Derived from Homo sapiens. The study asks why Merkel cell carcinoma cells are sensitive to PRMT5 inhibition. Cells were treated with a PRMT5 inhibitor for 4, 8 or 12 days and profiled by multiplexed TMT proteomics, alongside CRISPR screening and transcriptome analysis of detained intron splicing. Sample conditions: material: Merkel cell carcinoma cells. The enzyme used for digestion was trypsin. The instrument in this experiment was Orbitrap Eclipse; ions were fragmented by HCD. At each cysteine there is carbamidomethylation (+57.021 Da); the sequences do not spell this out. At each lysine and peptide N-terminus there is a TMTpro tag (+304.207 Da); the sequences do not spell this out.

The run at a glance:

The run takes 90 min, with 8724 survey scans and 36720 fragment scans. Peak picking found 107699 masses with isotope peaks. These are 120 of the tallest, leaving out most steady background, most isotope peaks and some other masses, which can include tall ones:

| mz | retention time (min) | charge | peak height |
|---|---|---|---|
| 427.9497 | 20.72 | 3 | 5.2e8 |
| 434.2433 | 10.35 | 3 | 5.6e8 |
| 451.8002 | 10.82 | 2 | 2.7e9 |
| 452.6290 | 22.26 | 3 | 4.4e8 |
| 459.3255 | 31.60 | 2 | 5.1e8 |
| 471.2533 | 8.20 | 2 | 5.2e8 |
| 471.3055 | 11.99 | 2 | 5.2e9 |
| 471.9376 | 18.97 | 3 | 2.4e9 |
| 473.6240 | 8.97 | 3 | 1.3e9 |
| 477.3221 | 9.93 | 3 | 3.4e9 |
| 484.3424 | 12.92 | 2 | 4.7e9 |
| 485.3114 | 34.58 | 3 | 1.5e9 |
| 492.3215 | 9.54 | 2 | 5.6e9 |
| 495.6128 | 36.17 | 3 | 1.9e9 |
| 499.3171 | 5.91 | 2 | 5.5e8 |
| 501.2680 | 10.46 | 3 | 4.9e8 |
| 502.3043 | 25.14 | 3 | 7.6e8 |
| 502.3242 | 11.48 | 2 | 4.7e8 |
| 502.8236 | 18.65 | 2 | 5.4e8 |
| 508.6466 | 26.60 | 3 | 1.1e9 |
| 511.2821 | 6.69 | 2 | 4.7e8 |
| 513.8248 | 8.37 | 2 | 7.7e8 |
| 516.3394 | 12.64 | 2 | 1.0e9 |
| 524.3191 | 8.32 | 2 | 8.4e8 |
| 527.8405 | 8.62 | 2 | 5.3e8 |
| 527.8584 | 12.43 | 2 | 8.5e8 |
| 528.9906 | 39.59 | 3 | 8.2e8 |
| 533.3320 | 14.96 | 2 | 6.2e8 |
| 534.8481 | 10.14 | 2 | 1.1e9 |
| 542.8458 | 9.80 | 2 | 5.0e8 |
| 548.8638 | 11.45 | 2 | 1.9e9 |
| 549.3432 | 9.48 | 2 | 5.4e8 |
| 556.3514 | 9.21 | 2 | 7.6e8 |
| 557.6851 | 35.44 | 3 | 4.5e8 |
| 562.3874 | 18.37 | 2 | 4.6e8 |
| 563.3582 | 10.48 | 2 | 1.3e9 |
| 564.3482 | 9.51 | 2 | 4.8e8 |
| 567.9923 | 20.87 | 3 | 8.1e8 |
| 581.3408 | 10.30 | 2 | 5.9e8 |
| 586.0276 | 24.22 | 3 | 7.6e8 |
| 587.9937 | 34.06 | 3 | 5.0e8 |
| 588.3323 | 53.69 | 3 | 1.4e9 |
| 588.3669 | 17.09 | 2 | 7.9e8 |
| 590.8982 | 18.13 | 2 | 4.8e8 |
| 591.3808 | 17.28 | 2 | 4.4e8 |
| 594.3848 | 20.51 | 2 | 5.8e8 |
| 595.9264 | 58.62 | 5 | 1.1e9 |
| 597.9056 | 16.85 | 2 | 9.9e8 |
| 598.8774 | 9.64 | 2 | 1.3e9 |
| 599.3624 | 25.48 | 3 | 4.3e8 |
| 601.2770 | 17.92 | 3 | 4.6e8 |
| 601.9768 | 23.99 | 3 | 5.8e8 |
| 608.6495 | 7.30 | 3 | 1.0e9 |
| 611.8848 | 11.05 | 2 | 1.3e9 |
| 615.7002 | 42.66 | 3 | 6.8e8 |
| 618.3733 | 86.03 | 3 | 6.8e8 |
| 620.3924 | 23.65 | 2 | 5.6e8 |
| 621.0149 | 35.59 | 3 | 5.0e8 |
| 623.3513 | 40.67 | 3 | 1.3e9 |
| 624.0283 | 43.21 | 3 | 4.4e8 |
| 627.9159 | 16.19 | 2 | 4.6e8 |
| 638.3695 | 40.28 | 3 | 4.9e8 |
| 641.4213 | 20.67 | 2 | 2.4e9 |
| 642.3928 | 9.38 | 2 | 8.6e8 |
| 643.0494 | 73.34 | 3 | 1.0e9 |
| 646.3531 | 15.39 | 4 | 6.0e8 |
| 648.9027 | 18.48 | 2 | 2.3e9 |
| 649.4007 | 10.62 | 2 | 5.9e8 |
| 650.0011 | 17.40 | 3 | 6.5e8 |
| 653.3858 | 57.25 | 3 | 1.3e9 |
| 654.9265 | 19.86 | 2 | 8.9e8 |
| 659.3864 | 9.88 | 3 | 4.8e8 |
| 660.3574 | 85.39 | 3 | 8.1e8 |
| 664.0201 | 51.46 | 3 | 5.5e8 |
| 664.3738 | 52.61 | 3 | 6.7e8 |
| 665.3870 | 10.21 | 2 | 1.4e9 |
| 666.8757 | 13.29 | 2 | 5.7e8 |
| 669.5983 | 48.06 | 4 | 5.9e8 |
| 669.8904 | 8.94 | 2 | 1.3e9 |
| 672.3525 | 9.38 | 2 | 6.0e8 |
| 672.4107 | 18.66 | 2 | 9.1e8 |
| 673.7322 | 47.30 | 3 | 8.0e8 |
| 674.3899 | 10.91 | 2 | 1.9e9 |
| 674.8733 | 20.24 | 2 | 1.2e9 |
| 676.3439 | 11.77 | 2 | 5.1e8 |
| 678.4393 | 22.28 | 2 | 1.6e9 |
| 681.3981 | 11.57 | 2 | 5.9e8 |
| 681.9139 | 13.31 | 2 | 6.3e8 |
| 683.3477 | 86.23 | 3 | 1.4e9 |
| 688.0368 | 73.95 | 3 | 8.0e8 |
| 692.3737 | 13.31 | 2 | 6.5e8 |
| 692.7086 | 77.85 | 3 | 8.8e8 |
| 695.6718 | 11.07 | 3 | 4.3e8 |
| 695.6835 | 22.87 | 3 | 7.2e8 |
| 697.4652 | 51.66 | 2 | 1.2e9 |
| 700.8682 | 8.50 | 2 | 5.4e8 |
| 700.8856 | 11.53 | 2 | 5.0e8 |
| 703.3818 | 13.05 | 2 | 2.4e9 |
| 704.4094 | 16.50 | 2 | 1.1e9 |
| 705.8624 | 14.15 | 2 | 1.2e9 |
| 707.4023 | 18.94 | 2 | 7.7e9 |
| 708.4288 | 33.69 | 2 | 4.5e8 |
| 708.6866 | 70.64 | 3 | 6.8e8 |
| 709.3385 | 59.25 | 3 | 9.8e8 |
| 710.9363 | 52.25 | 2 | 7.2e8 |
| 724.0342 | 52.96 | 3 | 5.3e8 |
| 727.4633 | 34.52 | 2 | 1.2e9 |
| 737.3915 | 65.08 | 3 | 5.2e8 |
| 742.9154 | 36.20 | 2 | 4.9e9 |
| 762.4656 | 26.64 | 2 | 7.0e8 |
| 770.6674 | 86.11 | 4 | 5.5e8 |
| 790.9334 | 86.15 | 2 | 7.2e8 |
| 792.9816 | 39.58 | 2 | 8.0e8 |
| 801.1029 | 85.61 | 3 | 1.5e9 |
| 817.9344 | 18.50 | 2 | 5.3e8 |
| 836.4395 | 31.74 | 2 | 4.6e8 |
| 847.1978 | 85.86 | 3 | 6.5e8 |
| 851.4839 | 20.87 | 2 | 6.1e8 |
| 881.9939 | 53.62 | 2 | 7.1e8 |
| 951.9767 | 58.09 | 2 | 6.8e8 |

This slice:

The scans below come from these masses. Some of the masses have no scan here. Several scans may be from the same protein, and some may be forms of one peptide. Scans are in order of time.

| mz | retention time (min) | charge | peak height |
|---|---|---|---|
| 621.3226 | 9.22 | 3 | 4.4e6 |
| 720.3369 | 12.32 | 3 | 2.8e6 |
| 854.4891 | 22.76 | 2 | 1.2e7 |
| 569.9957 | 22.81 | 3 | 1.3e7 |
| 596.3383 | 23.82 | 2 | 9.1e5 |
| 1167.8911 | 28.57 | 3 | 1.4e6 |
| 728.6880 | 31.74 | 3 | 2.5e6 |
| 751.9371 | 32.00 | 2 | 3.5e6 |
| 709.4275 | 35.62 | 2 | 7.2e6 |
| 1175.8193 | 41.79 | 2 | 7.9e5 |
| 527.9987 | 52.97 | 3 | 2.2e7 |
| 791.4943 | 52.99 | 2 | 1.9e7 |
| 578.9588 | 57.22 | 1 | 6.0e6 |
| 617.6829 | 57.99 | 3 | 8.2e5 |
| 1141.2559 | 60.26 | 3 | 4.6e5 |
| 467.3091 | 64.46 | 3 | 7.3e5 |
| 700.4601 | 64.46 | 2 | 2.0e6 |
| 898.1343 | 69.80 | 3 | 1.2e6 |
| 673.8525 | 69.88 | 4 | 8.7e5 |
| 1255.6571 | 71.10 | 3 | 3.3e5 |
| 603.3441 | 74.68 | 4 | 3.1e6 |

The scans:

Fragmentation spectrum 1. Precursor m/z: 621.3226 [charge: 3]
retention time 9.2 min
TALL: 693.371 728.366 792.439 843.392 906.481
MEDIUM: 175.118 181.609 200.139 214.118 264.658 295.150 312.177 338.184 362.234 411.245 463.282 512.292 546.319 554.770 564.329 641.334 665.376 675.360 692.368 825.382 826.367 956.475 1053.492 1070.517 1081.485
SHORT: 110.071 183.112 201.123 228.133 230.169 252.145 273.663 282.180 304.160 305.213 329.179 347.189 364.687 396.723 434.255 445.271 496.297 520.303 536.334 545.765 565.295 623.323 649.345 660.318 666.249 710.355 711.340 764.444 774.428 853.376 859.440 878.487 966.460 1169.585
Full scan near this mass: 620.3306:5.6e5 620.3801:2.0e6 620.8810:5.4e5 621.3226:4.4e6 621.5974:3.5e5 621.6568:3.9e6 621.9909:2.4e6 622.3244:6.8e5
Fragment matches:
mz,ion
175.118,y1
312.177,y2
411.245,y3
512.292,y4
641.334,y5
728.366,y6
364.687,y6(2+)
843.392,y7
956.475,y8
1070.517,y9
1169.585,y10
362.234,b1
463.282,b2
564.329,b3
693.371,b4
792.439,b5
906.481,b6
295.150,y2-17
623.323,y5-18
710.355,y6-18
711.340,y6-17
825.382,y7-18
826.367,y7-17
1053.492,y9-17
445.271,b2-18
546.319,b3-18
675.360,b4-18
774.428,b5-18
536.334,a3
665.376,a4
764.444,a5
878.487,a6
183.112,internal-TV-18
200.139,internal-NI-28
201.123,internal-TV
214.118,internal-VN
228.133,internal-NI
338.184,internal-TVH
110.071,immonium H
305.213,tag ion
Assignment: GTTEVNIDSETVHR
Probability correct: 99%
From: Biorientation of chromosomes in cell division protein 1-like 1 (BOD1L1, Q8NFC6)

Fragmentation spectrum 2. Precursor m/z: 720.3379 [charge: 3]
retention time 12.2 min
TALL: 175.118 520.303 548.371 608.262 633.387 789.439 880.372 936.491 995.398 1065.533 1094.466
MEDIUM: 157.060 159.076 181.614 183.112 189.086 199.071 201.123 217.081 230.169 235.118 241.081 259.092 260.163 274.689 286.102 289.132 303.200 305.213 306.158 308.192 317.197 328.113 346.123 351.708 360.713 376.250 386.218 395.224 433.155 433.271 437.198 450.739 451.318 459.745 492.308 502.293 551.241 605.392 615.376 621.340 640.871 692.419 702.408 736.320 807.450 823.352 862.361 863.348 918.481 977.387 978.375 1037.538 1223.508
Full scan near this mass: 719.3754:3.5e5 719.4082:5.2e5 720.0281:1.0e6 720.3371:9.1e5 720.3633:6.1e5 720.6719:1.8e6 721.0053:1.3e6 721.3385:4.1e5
Fragment matches:
mz,ion
175.118,y1
306.158,y2
437.198,y3
551.241,y4
608.262,y5
736.320,y6
823.352,y7
880.372,y8
995.398,y9
1094.466,y10
1223.508,y11
376.250,b1
433.271,b2
520.303,b3
633.387,b4
807.450,b6
936.491,b7
1065.533,b8
289.132,y2-17
862.361,y8-18
863.348,y8-17
977.387,y9-18
978.375,y9-17
502.293,b3-18
615.376,b4-18
702.408,b5-18
789.439,b6-18
918.481,b7-18
492.308,a3
605.392,a4
1037.538,a8
183.112,internal-SI-18
189.086,internal-SE-28
199.071,internal-SE-18
201.123,internal-SI
217.081,internal-SE
241.081,internal-EE-18
259.092,internal-EE
328.113,internal-SEE-18
346.123,internal-SEE
433.155,internal-SSEE
305.213,tag ion
Assignment: AGSISSEEVDGSQGNMMR
Probability correct: 99%
From: Biorientation of chromosomes in cell division protein 1-like 1 (BOD1L1, Q8NFC6)

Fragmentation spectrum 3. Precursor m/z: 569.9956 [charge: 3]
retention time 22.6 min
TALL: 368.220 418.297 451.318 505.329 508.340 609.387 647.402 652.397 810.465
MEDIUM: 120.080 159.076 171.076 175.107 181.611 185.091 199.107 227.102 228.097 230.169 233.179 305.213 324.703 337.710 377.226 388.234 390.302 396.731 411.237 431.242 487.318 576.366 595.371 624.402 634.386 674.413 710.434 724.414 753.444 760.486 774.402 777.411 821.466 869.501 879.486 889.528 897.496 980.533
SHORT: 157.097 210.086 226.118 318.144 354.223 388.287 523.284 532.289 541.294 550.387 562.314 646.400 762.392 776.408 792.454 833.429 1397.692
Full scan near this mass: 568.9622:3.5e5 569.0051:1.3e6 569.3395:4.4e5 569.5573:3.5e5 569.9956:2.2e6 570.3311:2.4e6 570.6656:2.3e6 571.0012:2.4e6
Fragment matches:
mz,ion
451.318,y1
508.340,y2
609.387,y3
710.434,y4
418.297,b1
505.329,b2
652.397,b3
753.444,b4
810.465,b5
897.496,b6
487.318,b2-18
634.386,b3-18
792.454,b5-18
879.486,b6-18
980.533,b7-18
390.302,a1
624.402,a3
869.501,a6
159.076,internal-TG
120.080,immonium F
305.213,tag ion
Assignment: ISFTGSTTTGK
Probability correct: 99%
From: Succinate-semialdehyde dehydrogenase, mitochondrial (ALDH5A1, P51649)

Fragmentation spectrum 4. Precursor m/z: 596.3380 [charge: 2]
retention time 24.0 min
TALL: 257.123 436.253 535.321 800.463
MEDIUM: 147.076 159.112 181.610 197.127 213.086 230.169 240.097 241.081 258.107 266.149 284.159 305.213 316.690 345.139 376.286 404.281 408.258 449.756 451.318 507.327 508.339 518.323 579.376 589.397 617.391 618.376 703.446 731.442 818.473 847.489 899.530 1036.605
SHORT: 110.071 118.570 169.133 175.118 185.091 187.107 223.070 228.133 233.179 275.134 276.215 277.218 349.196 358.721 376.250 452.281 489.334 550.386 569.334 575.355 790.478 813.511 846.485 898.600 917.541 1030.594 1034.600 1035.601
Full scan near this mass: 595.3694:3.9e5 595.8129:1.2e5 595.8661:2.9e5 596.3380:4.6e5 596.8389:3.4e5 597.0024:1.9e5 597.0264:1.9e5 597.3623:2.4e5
Fragment matches:
mz,ion
147.076,y1
275.134,y2
436.253,b1
535.321,b2
731.442,b4
818.473,b5
917.541,b6
257.123,y2-18
258.107,y2-17
800.463,b5-18
899.530,b6-18
408.258,a1
507.327,a2
703.446,a4
790.478,a5
159.112,internal-VS-28
169.133,internal-VP-28
187.107,internal-VS
197.127,internal-VP
228.133,internal-VQ
266.149,internal-PVS-18
284.159,internal-PVS
305.213,tag ion
Assignment: MVPVSVQQ
Probability correct: 99%
From: Programmed cell death 6-interacting protein (PDCD6IP, Q8WUM4)

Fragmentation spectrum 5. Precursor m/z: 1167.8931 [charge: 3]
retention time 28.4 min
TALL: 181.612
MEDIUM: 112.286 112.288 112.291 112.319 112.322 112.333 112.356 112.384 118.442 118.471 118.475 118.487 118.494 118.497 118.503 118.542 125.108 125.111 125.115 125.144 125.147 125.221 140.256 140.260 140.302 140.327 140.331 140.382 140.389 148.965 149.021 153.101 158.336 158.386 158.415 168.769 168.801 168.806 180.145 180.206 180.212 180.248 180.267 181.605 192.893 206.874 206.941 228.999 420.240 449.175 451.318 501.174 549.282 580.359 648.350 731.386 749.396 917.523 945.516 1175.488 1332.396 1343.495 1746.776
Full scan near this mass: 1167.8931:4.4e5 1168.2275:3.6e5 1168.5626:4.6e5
Fragment matches:
mz,ion
451.318,y1
580.359,y2
420.240,b1
549.282,b2
648.350,b3
749.396,b4
945.516,b6
731.386,b4-18
917.523,a6
Assignment: DEVTPVPGGCEGPMTSAASDQSDSQLEK with an M+1 precursor
Probability correct: 90%
From: Biorientation of chromosomes in cell division protein 1-like 1 (BOD1L1, Q8NFC6)

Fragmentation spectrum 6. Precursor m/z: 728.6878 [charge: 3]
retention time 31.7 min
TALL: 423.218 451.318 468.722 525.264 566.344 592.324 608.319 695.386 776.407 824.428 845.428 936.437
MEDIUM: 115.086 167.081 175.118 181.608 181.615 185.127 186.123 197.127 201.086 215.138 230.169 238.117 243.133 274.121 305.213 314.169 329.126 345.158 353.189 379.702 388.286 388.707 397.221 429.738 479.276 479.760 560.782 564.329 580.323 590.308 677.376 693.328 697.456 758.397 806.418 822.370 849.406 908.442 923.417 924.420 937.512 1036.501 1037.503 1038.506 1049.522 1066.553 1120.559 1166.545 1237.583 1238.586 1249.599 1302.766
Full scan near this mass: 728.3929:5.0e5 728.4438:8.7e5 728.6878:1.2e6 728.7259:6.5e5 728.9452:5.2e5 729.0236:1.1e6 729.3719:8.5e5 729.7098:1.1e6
Fragment matches:
mz,ion
175.118,y1
693.328,y5
822.370,y6
923.417,y7
1036.501,y8
592.324,b3
849.406,b5
564.329,a3
305.213,tag ion
924.420,y7 M+1
1037.503,y8 M+1
1038.506,y8 M+2
Assignment: TGEPCVAELTEENFQR
Probability correct: 90%
From: ELKS/Rab6-interacting/CAST family member 1 (ERC1, Q8IUD2)

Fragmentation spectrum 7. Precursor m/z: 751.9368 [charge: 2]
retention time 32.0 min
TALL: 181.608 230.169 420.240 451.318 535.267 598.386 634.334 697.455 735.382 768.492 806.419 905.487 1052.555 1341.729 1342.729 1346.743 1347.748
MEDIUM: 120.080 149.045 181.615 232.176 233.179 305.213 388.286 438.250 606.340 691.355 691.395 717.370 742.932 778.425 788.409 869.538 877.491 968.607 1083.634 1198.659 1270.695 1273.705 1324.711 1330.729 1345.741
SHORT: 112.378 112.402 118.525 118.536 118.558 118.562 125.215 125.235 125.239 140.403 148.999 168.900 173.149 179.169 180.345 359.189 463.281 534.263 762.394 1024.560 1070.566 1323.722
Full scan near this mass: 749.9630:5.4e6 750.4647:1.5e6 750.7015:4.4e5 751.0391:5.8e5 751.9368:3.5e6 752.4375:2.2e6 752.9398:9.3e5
Fragment matches:
mz,ion
451.318,y1
598.386,y2
697.455,y3
768.492,y4
869.538,y5
968.607,y6
1083.634,y7
420.240,b1
535.267,b2
634.334,b3
735.382,b4
806.419,b5
905.487,b6
1052.555,b7
717.370,b4-18
788.409,b5-18
606.340,a3
778.425,a5
877.491,a6
1024.560,a7
742.932,precursor-18(2+)
120.080,immonium F
305.213,tag ion
Assignment: DDVTAVFK
Probability correct: 99%
From: Hamartin (TSC1, Q92574)

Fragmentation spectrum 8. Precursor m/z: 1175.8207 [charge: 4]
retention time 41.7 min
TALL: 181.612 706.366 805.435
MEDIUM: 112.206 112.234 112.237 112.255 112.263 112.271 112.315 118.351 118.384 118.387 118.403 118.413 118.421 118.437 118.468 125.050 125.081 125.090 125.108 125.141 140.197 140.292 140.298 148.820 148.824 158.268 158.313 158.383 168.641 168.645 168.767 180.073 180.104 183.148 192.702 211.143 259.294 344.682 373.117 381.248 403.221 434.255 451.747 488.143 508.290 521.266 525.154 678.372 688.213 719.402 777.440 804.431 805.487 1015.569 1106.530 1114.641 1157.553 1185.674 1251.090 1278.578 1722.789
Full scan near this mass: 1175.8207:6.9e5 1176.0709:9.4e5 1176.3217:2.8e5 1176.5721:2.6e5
Fragment matches:
mz,ion
521.266,y5
719.402,y7
1278.578,y12
1106.530,y18(2+)
1251.090,y21(2+)
434.255,b1
706.366,b4
805.435,b5
1015.569,b7
1114.641,b8
1185.674,b9
678.372,a4
777.440,a5
373.117,internal-PCD
381.248,internal-PLVA
488.143,internal-PCDD
Assignment: EGTNVPLVAAGPCDDEGIVTSTGAKEEDEEGEDVVTSTGR with an M+1 precursor
Probability correct: 90%
From: Biorientation of chromosomes in cell division protein 1-like 1 (BOD1L1, Q8NFC6)

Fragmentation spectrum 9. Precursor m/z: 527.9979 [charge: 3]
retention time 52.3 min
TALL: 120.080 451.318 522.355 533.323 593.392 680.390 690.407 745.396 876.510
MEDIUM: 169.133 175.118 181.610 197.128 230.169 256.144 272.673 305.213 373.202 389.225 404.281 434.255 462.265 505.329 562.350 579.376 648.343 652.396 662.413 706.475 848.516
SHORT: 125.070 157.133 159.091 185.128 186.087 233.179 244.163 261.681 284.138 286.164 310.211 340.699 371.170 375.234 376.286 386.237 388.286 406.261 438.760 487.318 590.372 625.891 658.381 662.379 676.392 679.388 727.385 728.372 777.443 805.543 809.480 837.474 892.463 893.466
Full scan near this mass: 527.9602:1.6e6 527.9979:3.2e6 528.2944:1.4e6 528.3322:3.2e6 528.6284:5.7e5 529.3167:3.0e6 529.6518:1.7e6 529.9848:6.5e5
Fragment matches:
mz,ion
451.318,y1
522.355,y2
261.681,y2(2+)
593.392,y3
706.475,y4
805.543,y5
434.255,b1
533.323,b2
680.390,b3
777.443,b4
876.510,b5
662.379,b3-18
406.261,a1
505.329,a2
652.396,a3
848.516,a5
157.133,internal-LA-28
169.133,internal-PV-28
185.128,internal-LA
197.128,internal-PV
310.211,internal-PVL
120.080,immonium F
305.213,tag ion
Assignment: EVFPVLAAK
Probability correct: 99%
From: Programmed cell death 6-interacting protein (PDCD6IP, Q8WUM4)

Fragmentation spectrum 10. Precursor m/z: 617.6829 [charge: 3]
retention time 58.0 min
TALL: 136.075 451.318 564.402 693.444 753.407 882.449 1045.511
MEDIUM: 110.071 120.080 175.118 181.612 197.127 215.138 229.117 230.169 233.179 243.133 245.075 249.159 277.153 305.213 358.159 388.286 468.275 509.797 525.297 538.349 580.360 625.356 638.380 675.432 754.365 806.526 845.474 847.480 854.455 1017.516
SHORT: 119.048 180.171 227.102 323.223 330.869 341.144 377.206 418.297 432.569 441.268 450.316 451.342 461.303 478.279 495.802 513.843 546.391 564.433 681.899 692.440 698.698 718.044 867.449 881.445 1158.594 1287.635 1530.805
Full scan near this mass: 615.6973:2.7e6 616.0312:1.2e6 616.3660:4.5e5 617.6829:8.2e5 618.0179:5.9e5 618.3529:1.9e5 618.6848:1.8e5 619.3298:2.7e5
Fragment matches:
mz,ion
451.318,y1
564.402,y2
693.444,y3
806.526,y4
468.275,b1
525.297,b2
638.380,b3
753.407,b4
882.449,b5
1045.511,b6
1158.594,b7
1287.635,b8
546.391,y2-18
675.432,y3-18
854.455,a5
1017.516,a6
215.138,internal-LE-28
229.117,internal-ID
243.133,internal-LE
245.075,internal-DE
249.159,internal-YL-28
277.153,internal-YL
358.159,internal-IDE
136.075,immonium Y
305.213,tag ion
Assignment: YGIDEYLELK
Probability correct: 99%
From: Succinate-semialdehyde dehydrogenase, mitochondrial (ALDH5A1, P51649)

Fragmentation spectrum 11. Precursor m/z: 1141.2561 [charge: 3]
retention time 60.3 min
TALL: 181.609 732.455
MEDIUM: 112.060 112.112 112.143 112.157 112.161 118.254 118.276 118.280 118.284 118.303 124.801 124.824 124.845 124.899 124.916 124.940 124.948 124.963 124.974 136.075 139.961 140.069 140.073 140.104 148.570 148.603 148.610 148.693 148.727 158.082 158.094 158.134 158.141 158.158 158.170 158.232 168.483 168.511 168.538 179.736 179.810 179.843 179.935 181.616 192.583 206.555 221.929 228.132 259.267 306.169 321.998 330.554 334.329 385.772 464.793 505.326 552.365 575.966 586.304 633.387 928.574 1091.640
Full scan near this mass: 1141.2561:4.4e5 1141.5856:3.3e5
Fragment matches:
mz,ion
552.365,y2
505.326,b2
633.387,b3
732.455,b4
928.574,b6
1091.640,b7
136.075,immonium Y
Assignment: TVQVPVYSEQEYQLYLHDDAWTK with an M+1 precursor
Probability correct: 80%
From: DNA methyltransferase 1-associated protein 1 (DMAP1, Q9NPF5), if the peptide is right

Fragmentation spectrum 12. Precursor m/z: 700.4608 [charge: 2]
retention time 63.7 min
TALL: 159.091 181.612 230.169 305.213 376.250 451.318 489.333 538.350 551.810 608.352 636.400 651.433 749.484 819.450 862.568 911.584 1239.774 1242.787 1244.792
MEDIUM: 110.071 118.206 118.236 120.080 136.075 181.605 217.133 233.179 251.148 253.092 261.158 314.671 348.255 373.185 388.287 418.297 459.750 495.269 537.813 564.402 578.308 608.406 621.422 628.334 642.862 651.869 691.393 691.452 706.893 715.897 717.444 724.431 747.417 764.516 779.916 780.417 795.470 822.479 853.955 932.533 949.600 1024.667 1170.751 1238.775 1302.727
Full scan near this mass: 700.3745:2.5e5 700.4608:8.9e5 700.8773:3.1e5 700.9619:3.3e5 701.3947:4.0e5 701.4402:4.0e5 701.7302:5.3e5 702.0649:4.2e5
Fragment matches:
mz,ion
451.318,y1
538.350,y2
651.433,y3
764.516,y4
911.584,y5
1024.667,y6
376.250,b1
489.333,b2
636.400,b3
749.484,b4
862.568,b5
949.600,b6
348.255,a1
608.406,a3
691.452,precursor-18(2+)
261.158,internal-LF
120.080,immonium F
305.213,tag ion
Assignment: ALFLLSK
Probability correct: 99%
From: MAU2 chromatid cohesion factor homolog (MAU2, Q9Y6X3)

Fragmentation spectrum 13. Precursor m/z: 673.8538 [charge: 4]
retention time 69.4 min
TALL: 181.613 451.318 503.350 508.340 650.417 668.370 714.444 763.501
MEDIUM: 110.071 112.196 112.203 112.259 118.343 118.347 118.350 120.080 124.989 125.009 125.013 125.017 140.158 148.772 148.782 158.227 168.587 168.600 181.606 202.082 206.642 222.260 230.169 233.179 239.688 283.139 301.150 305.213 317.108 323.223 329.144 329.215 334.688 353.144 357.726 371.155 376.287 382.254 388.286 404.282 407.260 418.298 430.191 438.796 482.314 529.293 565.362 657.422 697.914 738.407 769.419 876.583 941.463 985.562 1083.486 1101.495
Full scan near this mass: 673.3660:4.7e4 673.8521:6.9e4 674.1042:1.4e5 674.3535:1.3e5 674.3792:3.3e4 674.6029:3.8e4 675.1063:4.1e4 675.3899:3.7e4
Fragment matches:
mz,ion
451.318,y1
508.340,y2
668.370,y3
334.688,y3(2+)
769.419,y4
941.463,y6
1101.495,y7
404.282,b1
503.350,b2
650.417,b3
763.501,b4
876.583,b5
1083.486,y7-18
376.287,a1
202.082,internal-SN
283.139,internal-VNS-18
301.150,internal-VNS
317.108,internal-SND
329.144,internal-NDV
430.191,internal-LSND
120.080,immonium F
305.213,tag ion
Assignment: VVFLLSNDVNSVCDGTCGK
Probability correct: 99%
From: Interleukin-17 receptor B (IL17RB, Q9NRM6)

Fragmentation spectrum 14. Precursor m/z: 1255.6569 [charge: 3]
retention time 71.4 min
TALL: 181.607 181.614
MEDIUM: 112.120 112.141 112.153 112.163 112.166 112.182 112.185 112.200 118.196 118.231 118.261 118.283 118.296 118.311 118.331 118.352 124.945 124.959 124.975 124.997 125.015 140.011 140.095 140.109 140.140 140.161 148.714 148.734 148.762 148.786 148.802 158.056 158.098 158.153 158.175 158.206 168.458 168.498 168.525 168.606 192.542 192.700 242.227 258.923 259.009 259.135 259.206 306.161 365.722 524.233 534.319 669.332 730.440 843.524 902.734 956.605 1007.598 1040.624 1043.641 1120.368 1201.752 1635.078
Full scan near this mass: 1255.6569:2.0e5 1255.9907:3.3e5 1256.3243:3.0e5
Fragment matches:
mz,ion
1007.598,y7
534.319,b3
730.440,b5
843.524,b6
956.605,b7
1043.641,b8
Assignment: ATGPVLISTADFEGPMPSAPPEAESPLASTSK with an M+1 precursor
Probability correct: 60%
From: Biorientation of chromosomes in cell division protein 1-like 1 (BOD1L1, Q8NFC6), if the peptide is right

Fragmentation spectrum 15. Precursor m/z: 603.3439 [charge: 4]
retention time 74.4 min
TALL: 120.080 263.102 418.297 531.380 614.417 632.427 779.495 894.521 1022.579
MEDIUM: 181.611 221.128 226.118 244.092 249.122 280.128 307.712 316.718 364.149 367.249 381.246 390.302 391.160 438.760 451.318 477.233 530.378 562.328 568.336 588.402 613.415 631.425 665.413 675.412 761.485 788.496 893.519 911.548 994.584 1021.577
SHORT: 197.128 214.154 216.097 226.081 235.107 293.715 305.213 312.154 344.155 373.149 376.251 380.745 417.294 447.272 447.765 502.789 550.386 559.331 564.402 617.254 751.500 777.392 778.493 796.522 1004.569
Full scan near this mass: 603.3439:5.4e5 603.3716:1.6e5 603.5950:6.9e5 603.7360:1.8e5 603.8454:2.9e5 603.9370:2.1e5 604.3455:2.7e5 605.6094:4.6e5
Fragment matches:
mz,ion
451.318,y1
550.386,y2
665.413,y3
376.251,b1
562.328,b2
675.412,b3
788.496,b4
120.080,immonium F
305.213,tag ion
Assignment: AWLISQQIPQFEDVK
Probability correct: 90%
From: MAU2 chromatid cohesion factor homolog (MAU2, Q9Y6X3)

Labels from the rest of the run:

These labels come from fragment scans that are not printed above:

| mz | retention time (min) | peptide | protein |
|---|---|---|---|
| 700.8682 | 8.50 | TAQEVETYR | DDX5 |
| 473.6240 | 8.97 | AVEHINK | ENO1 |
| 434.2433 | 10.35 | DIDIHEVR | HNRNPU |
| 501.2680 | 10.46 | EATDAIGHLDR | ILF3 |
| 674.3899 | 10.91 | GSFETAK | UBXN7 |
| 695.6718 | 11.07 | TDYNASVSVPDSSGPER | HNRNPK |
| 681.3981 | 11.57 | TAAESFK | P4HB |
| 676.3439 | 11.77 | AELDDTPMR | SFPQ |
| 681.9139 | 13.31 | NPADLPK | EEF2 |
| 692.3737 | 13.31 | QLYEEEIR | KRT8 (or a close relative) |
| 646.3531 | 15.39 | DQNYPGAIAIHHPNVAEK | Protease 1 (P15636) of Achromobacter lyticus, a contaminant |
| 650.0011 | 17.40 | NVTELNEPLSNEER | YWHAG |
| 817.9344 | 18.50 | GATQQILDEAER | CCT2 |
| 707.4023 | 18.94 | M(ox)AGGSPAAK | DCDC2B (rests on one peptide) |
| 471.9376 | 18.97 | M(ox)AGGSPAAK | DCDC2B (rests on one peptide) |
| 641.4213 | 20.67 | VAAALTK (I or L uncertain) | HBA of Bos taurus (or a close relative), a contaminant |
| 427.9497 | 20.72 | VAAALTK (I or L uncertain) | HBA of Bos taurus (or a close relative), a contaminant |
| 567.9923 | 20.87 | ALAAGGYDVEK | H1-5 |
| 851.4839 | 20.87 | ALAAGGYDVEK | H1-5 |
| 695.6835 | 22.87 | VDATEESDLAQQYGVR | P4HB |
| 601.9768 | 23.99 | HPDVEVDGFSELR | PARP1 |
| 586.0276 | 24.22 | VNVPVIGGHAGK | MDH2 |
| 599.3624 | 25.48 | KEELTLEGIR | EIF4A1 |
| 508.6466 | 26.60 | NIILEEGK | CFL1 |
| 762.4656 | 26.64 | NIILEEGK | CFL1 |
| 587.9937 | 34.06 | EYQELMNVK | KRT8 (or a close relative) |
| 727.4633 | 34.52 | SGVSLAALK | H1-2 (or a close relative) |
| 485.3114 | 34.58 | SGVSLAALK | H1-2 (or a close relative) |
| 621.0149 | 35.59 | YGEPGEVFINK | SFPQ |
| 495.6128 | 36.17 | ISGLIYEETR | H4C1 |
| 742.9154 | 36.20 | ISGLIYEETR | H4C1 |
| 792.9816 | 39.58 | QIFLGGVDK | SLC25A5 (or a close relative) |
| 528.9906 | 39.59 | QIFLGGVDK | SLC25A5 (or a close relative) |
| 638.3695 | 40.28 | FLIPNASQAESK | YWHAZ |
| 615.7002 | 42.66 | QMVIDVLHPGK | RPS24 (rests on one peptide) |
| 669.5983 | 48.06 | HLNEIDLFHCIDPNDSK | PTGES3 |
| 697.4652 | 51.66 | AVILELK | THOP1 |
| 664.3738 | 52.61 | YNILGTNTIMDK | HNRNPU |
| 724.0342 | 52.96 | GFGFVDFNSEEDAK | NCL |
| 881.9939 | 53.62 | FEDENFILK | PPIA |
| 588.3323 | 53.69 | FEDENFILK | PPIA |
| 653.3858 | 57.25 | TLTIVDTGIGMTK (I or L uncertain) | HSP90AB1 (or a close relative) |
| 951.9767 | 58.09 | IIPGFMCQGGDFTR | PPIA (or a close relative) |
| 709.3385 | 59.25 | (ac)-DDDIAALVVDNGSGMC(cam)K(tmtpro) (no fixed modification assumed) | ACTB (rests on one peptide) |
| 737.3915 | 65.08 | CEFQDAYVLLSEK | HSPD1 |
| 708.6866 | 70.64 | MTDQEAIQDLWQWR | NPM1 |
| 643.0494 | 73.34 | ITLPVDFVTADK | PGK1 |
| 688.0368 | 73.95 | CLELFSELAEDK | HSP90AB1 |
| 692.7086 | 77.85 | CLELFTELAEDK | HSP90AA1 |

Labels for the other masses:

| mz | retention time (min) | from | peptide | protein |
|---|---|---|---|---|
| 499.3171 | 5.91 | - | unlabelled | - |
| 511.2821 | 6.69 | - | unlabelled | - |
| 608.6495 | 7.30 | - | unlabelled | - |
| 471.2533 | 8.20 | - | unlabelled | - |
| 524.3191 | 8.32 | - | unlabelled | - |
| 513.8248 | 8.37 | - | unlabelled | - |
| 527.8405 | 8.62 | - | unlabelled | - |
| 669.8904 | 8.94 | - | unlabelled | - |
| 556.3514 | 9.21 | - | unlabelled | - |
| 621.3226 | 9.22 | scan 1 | GTTEVNIDSETVHR | BOD1L1 |
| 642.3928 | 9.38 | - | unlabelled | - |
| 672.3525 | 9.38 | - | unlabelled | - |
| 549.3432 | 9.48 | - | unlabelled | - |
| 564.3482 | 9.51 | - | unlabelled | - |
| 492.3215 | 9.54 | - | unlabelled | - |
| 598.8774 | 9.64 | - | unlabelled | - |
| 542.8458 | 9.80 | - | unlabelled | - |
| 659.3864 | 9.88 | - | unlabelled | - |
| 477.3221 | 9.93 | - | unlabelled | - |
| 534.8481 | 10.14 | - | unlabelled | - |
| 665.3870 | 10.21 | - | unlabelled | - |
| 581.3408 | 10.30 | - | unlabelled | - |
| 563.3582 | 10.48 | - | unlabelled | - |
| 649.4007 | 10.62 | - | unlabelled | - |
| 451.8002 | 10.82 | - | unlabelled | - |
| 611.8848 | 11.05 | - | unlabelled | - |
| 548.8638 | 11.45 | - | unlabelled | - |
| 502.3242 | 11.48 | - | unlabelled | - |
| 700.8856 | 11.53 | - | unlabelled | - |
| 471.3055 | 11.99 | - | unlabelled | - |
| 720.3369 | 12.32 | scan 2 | AGSISSEEVDGSQGNMMR | BOD1L1 |
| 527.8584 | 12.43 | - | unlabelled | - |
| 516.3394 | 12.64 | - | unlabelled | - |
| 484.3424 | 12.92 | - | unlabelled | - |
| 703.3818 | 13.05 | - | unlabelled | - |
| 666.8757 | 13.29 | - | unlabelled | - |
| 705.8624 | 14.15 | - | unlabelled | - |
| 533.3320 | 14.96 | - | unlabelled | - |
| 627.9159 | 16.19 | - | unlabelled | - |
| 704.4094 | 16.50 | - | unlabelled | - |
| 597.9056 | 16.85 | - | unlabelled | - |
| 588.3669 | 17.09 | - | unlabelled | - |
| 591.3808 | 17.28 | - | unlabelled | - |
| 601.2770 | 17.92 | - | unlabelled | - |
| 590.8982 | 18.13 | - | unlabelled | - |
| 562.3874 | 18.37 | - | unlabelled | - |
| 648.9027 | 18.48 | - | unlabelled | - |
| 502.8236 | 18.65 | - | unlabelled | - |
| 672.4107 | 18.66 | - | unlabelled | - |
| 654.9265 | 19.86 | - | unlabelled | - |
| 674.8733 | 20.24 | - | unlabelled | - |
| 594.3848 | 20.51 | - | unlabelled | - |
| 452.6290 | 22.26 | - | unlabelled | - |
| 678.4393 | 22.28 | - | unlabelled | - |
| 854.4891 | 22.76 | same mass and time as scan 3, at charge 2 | ISFTGSTTTGK | ALDH5A1 |
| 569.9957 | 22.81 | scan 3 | ISFTGSTTTGK | ALDH5A1 |
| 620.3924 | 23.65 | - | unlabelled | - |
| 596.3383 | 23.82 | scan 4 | MVPVSVQQ | PDCD6IP |
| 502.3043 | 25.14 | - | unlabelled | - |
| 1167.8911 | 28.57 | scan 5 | DEVTPVPGGCEGPMTSAASDQSDSQLEK with an M+1 precursor | BOD1L1 |
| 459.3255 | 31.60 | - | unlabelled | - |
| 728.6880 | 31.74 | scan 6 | TGEPCVAELTEENFQR | ERC1 |
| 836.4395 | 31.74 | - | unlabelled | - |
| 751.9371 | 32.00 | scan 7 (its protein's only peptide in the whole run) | DDVTAVFK | TSC1 (rests on one peptide) |
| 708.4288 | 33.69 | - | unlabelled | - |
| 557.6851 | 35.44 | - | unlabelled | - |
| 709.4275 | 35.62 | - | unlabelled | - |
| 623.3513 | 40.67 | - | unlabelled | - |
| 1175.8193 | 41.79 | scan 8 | EGTNVPLVAAGPCDDEGIVTSTGAKEEDEEGEDVVTSTGR with an M+1 precursor | BOD1L1 |
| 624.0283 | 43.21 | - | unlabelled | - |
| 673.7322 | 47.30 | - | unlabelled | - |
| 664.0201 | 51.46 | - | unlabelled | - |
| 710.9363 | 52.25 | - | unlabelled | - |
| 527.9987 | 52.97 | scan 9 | EVFPVLAAK | PDCD6IP |
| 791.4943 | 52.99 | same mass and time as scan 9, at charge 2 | EVFPVLAAK | PDCD6IP |
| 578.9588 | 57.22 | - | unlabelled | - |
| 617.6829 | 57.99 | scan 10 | YGIDEYLELK | ALDH5A1 |
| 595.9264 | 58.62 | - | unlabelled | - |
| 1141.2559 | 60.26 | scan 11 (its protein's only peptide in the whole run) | TVQVPVYSEQEYQLYLHDDAWTK with an M+1 precursor (uncertain) | DMAP1, if the peptide is right (rests on one peptide) |
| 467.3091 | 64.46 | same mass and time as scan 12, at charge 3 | ALFLLSK | MAU2 |
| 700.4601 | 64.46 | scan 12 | ALFLLSK | MAU2 |
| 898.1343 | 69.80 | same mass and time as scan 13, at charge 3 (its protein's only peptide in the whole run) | VVFLLSNDVNSVCDGTCGK | IL17RB (rests on one peptide) |
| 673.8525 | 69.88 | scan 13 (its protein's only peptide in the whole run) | VVFLLSNDVNSVCDGTCGK | IL17RB (rests on one peptide) |
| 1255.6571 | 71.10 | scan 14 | ATGPVLISTADFEGPMPSAPPEAESPLASTSK with an M+1 precursor (uncertain) | BOD1L1, if the peptide is right |
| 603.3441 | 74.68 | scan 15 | AWLISQQIPQFEDVK | MAU2 |
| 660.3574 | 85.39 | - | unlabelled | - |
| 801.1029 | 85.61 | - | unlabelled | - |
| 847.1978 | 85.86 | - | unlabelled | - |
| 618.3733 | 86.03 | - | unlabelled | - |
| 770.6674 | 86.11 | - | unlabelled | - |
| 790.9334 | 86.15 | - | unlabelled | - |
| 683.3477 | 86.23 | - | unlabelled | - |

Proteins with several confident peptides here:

- Scans 1, 2, 5 and 8: 4 peptides of Biorientation of chromosomes in cell division protein 1-like 1 (BOD1L1, Q8NFC6). These scans cover residues 1227-1240, 1699-1716, 1837-1876 and 1966-1993 of its 3051 residues. Scan 14 may belong here too.
- Scans 3 and 10: 2 peptides of Succinate-semialdehyde dehydrogenase, mitochondrial (ALDH5A1, P51649). These scans cover residues 280-290 and 519-528 of its 535 residues.
- Scans 4 and 9: 2 peptides of Programmed cell death 6-interacting protein (PDCD6IP, Q8WUM4). These scans cover residues 240-248 and 358-365 of its 868 residues.
- Scans 12 and 15: 2 peptides of MAU2 chromatid cohesion factor homolog (MAU2, Q9Y6X3). These scans cover residues 92-106 and 185-191 of its 613 residues.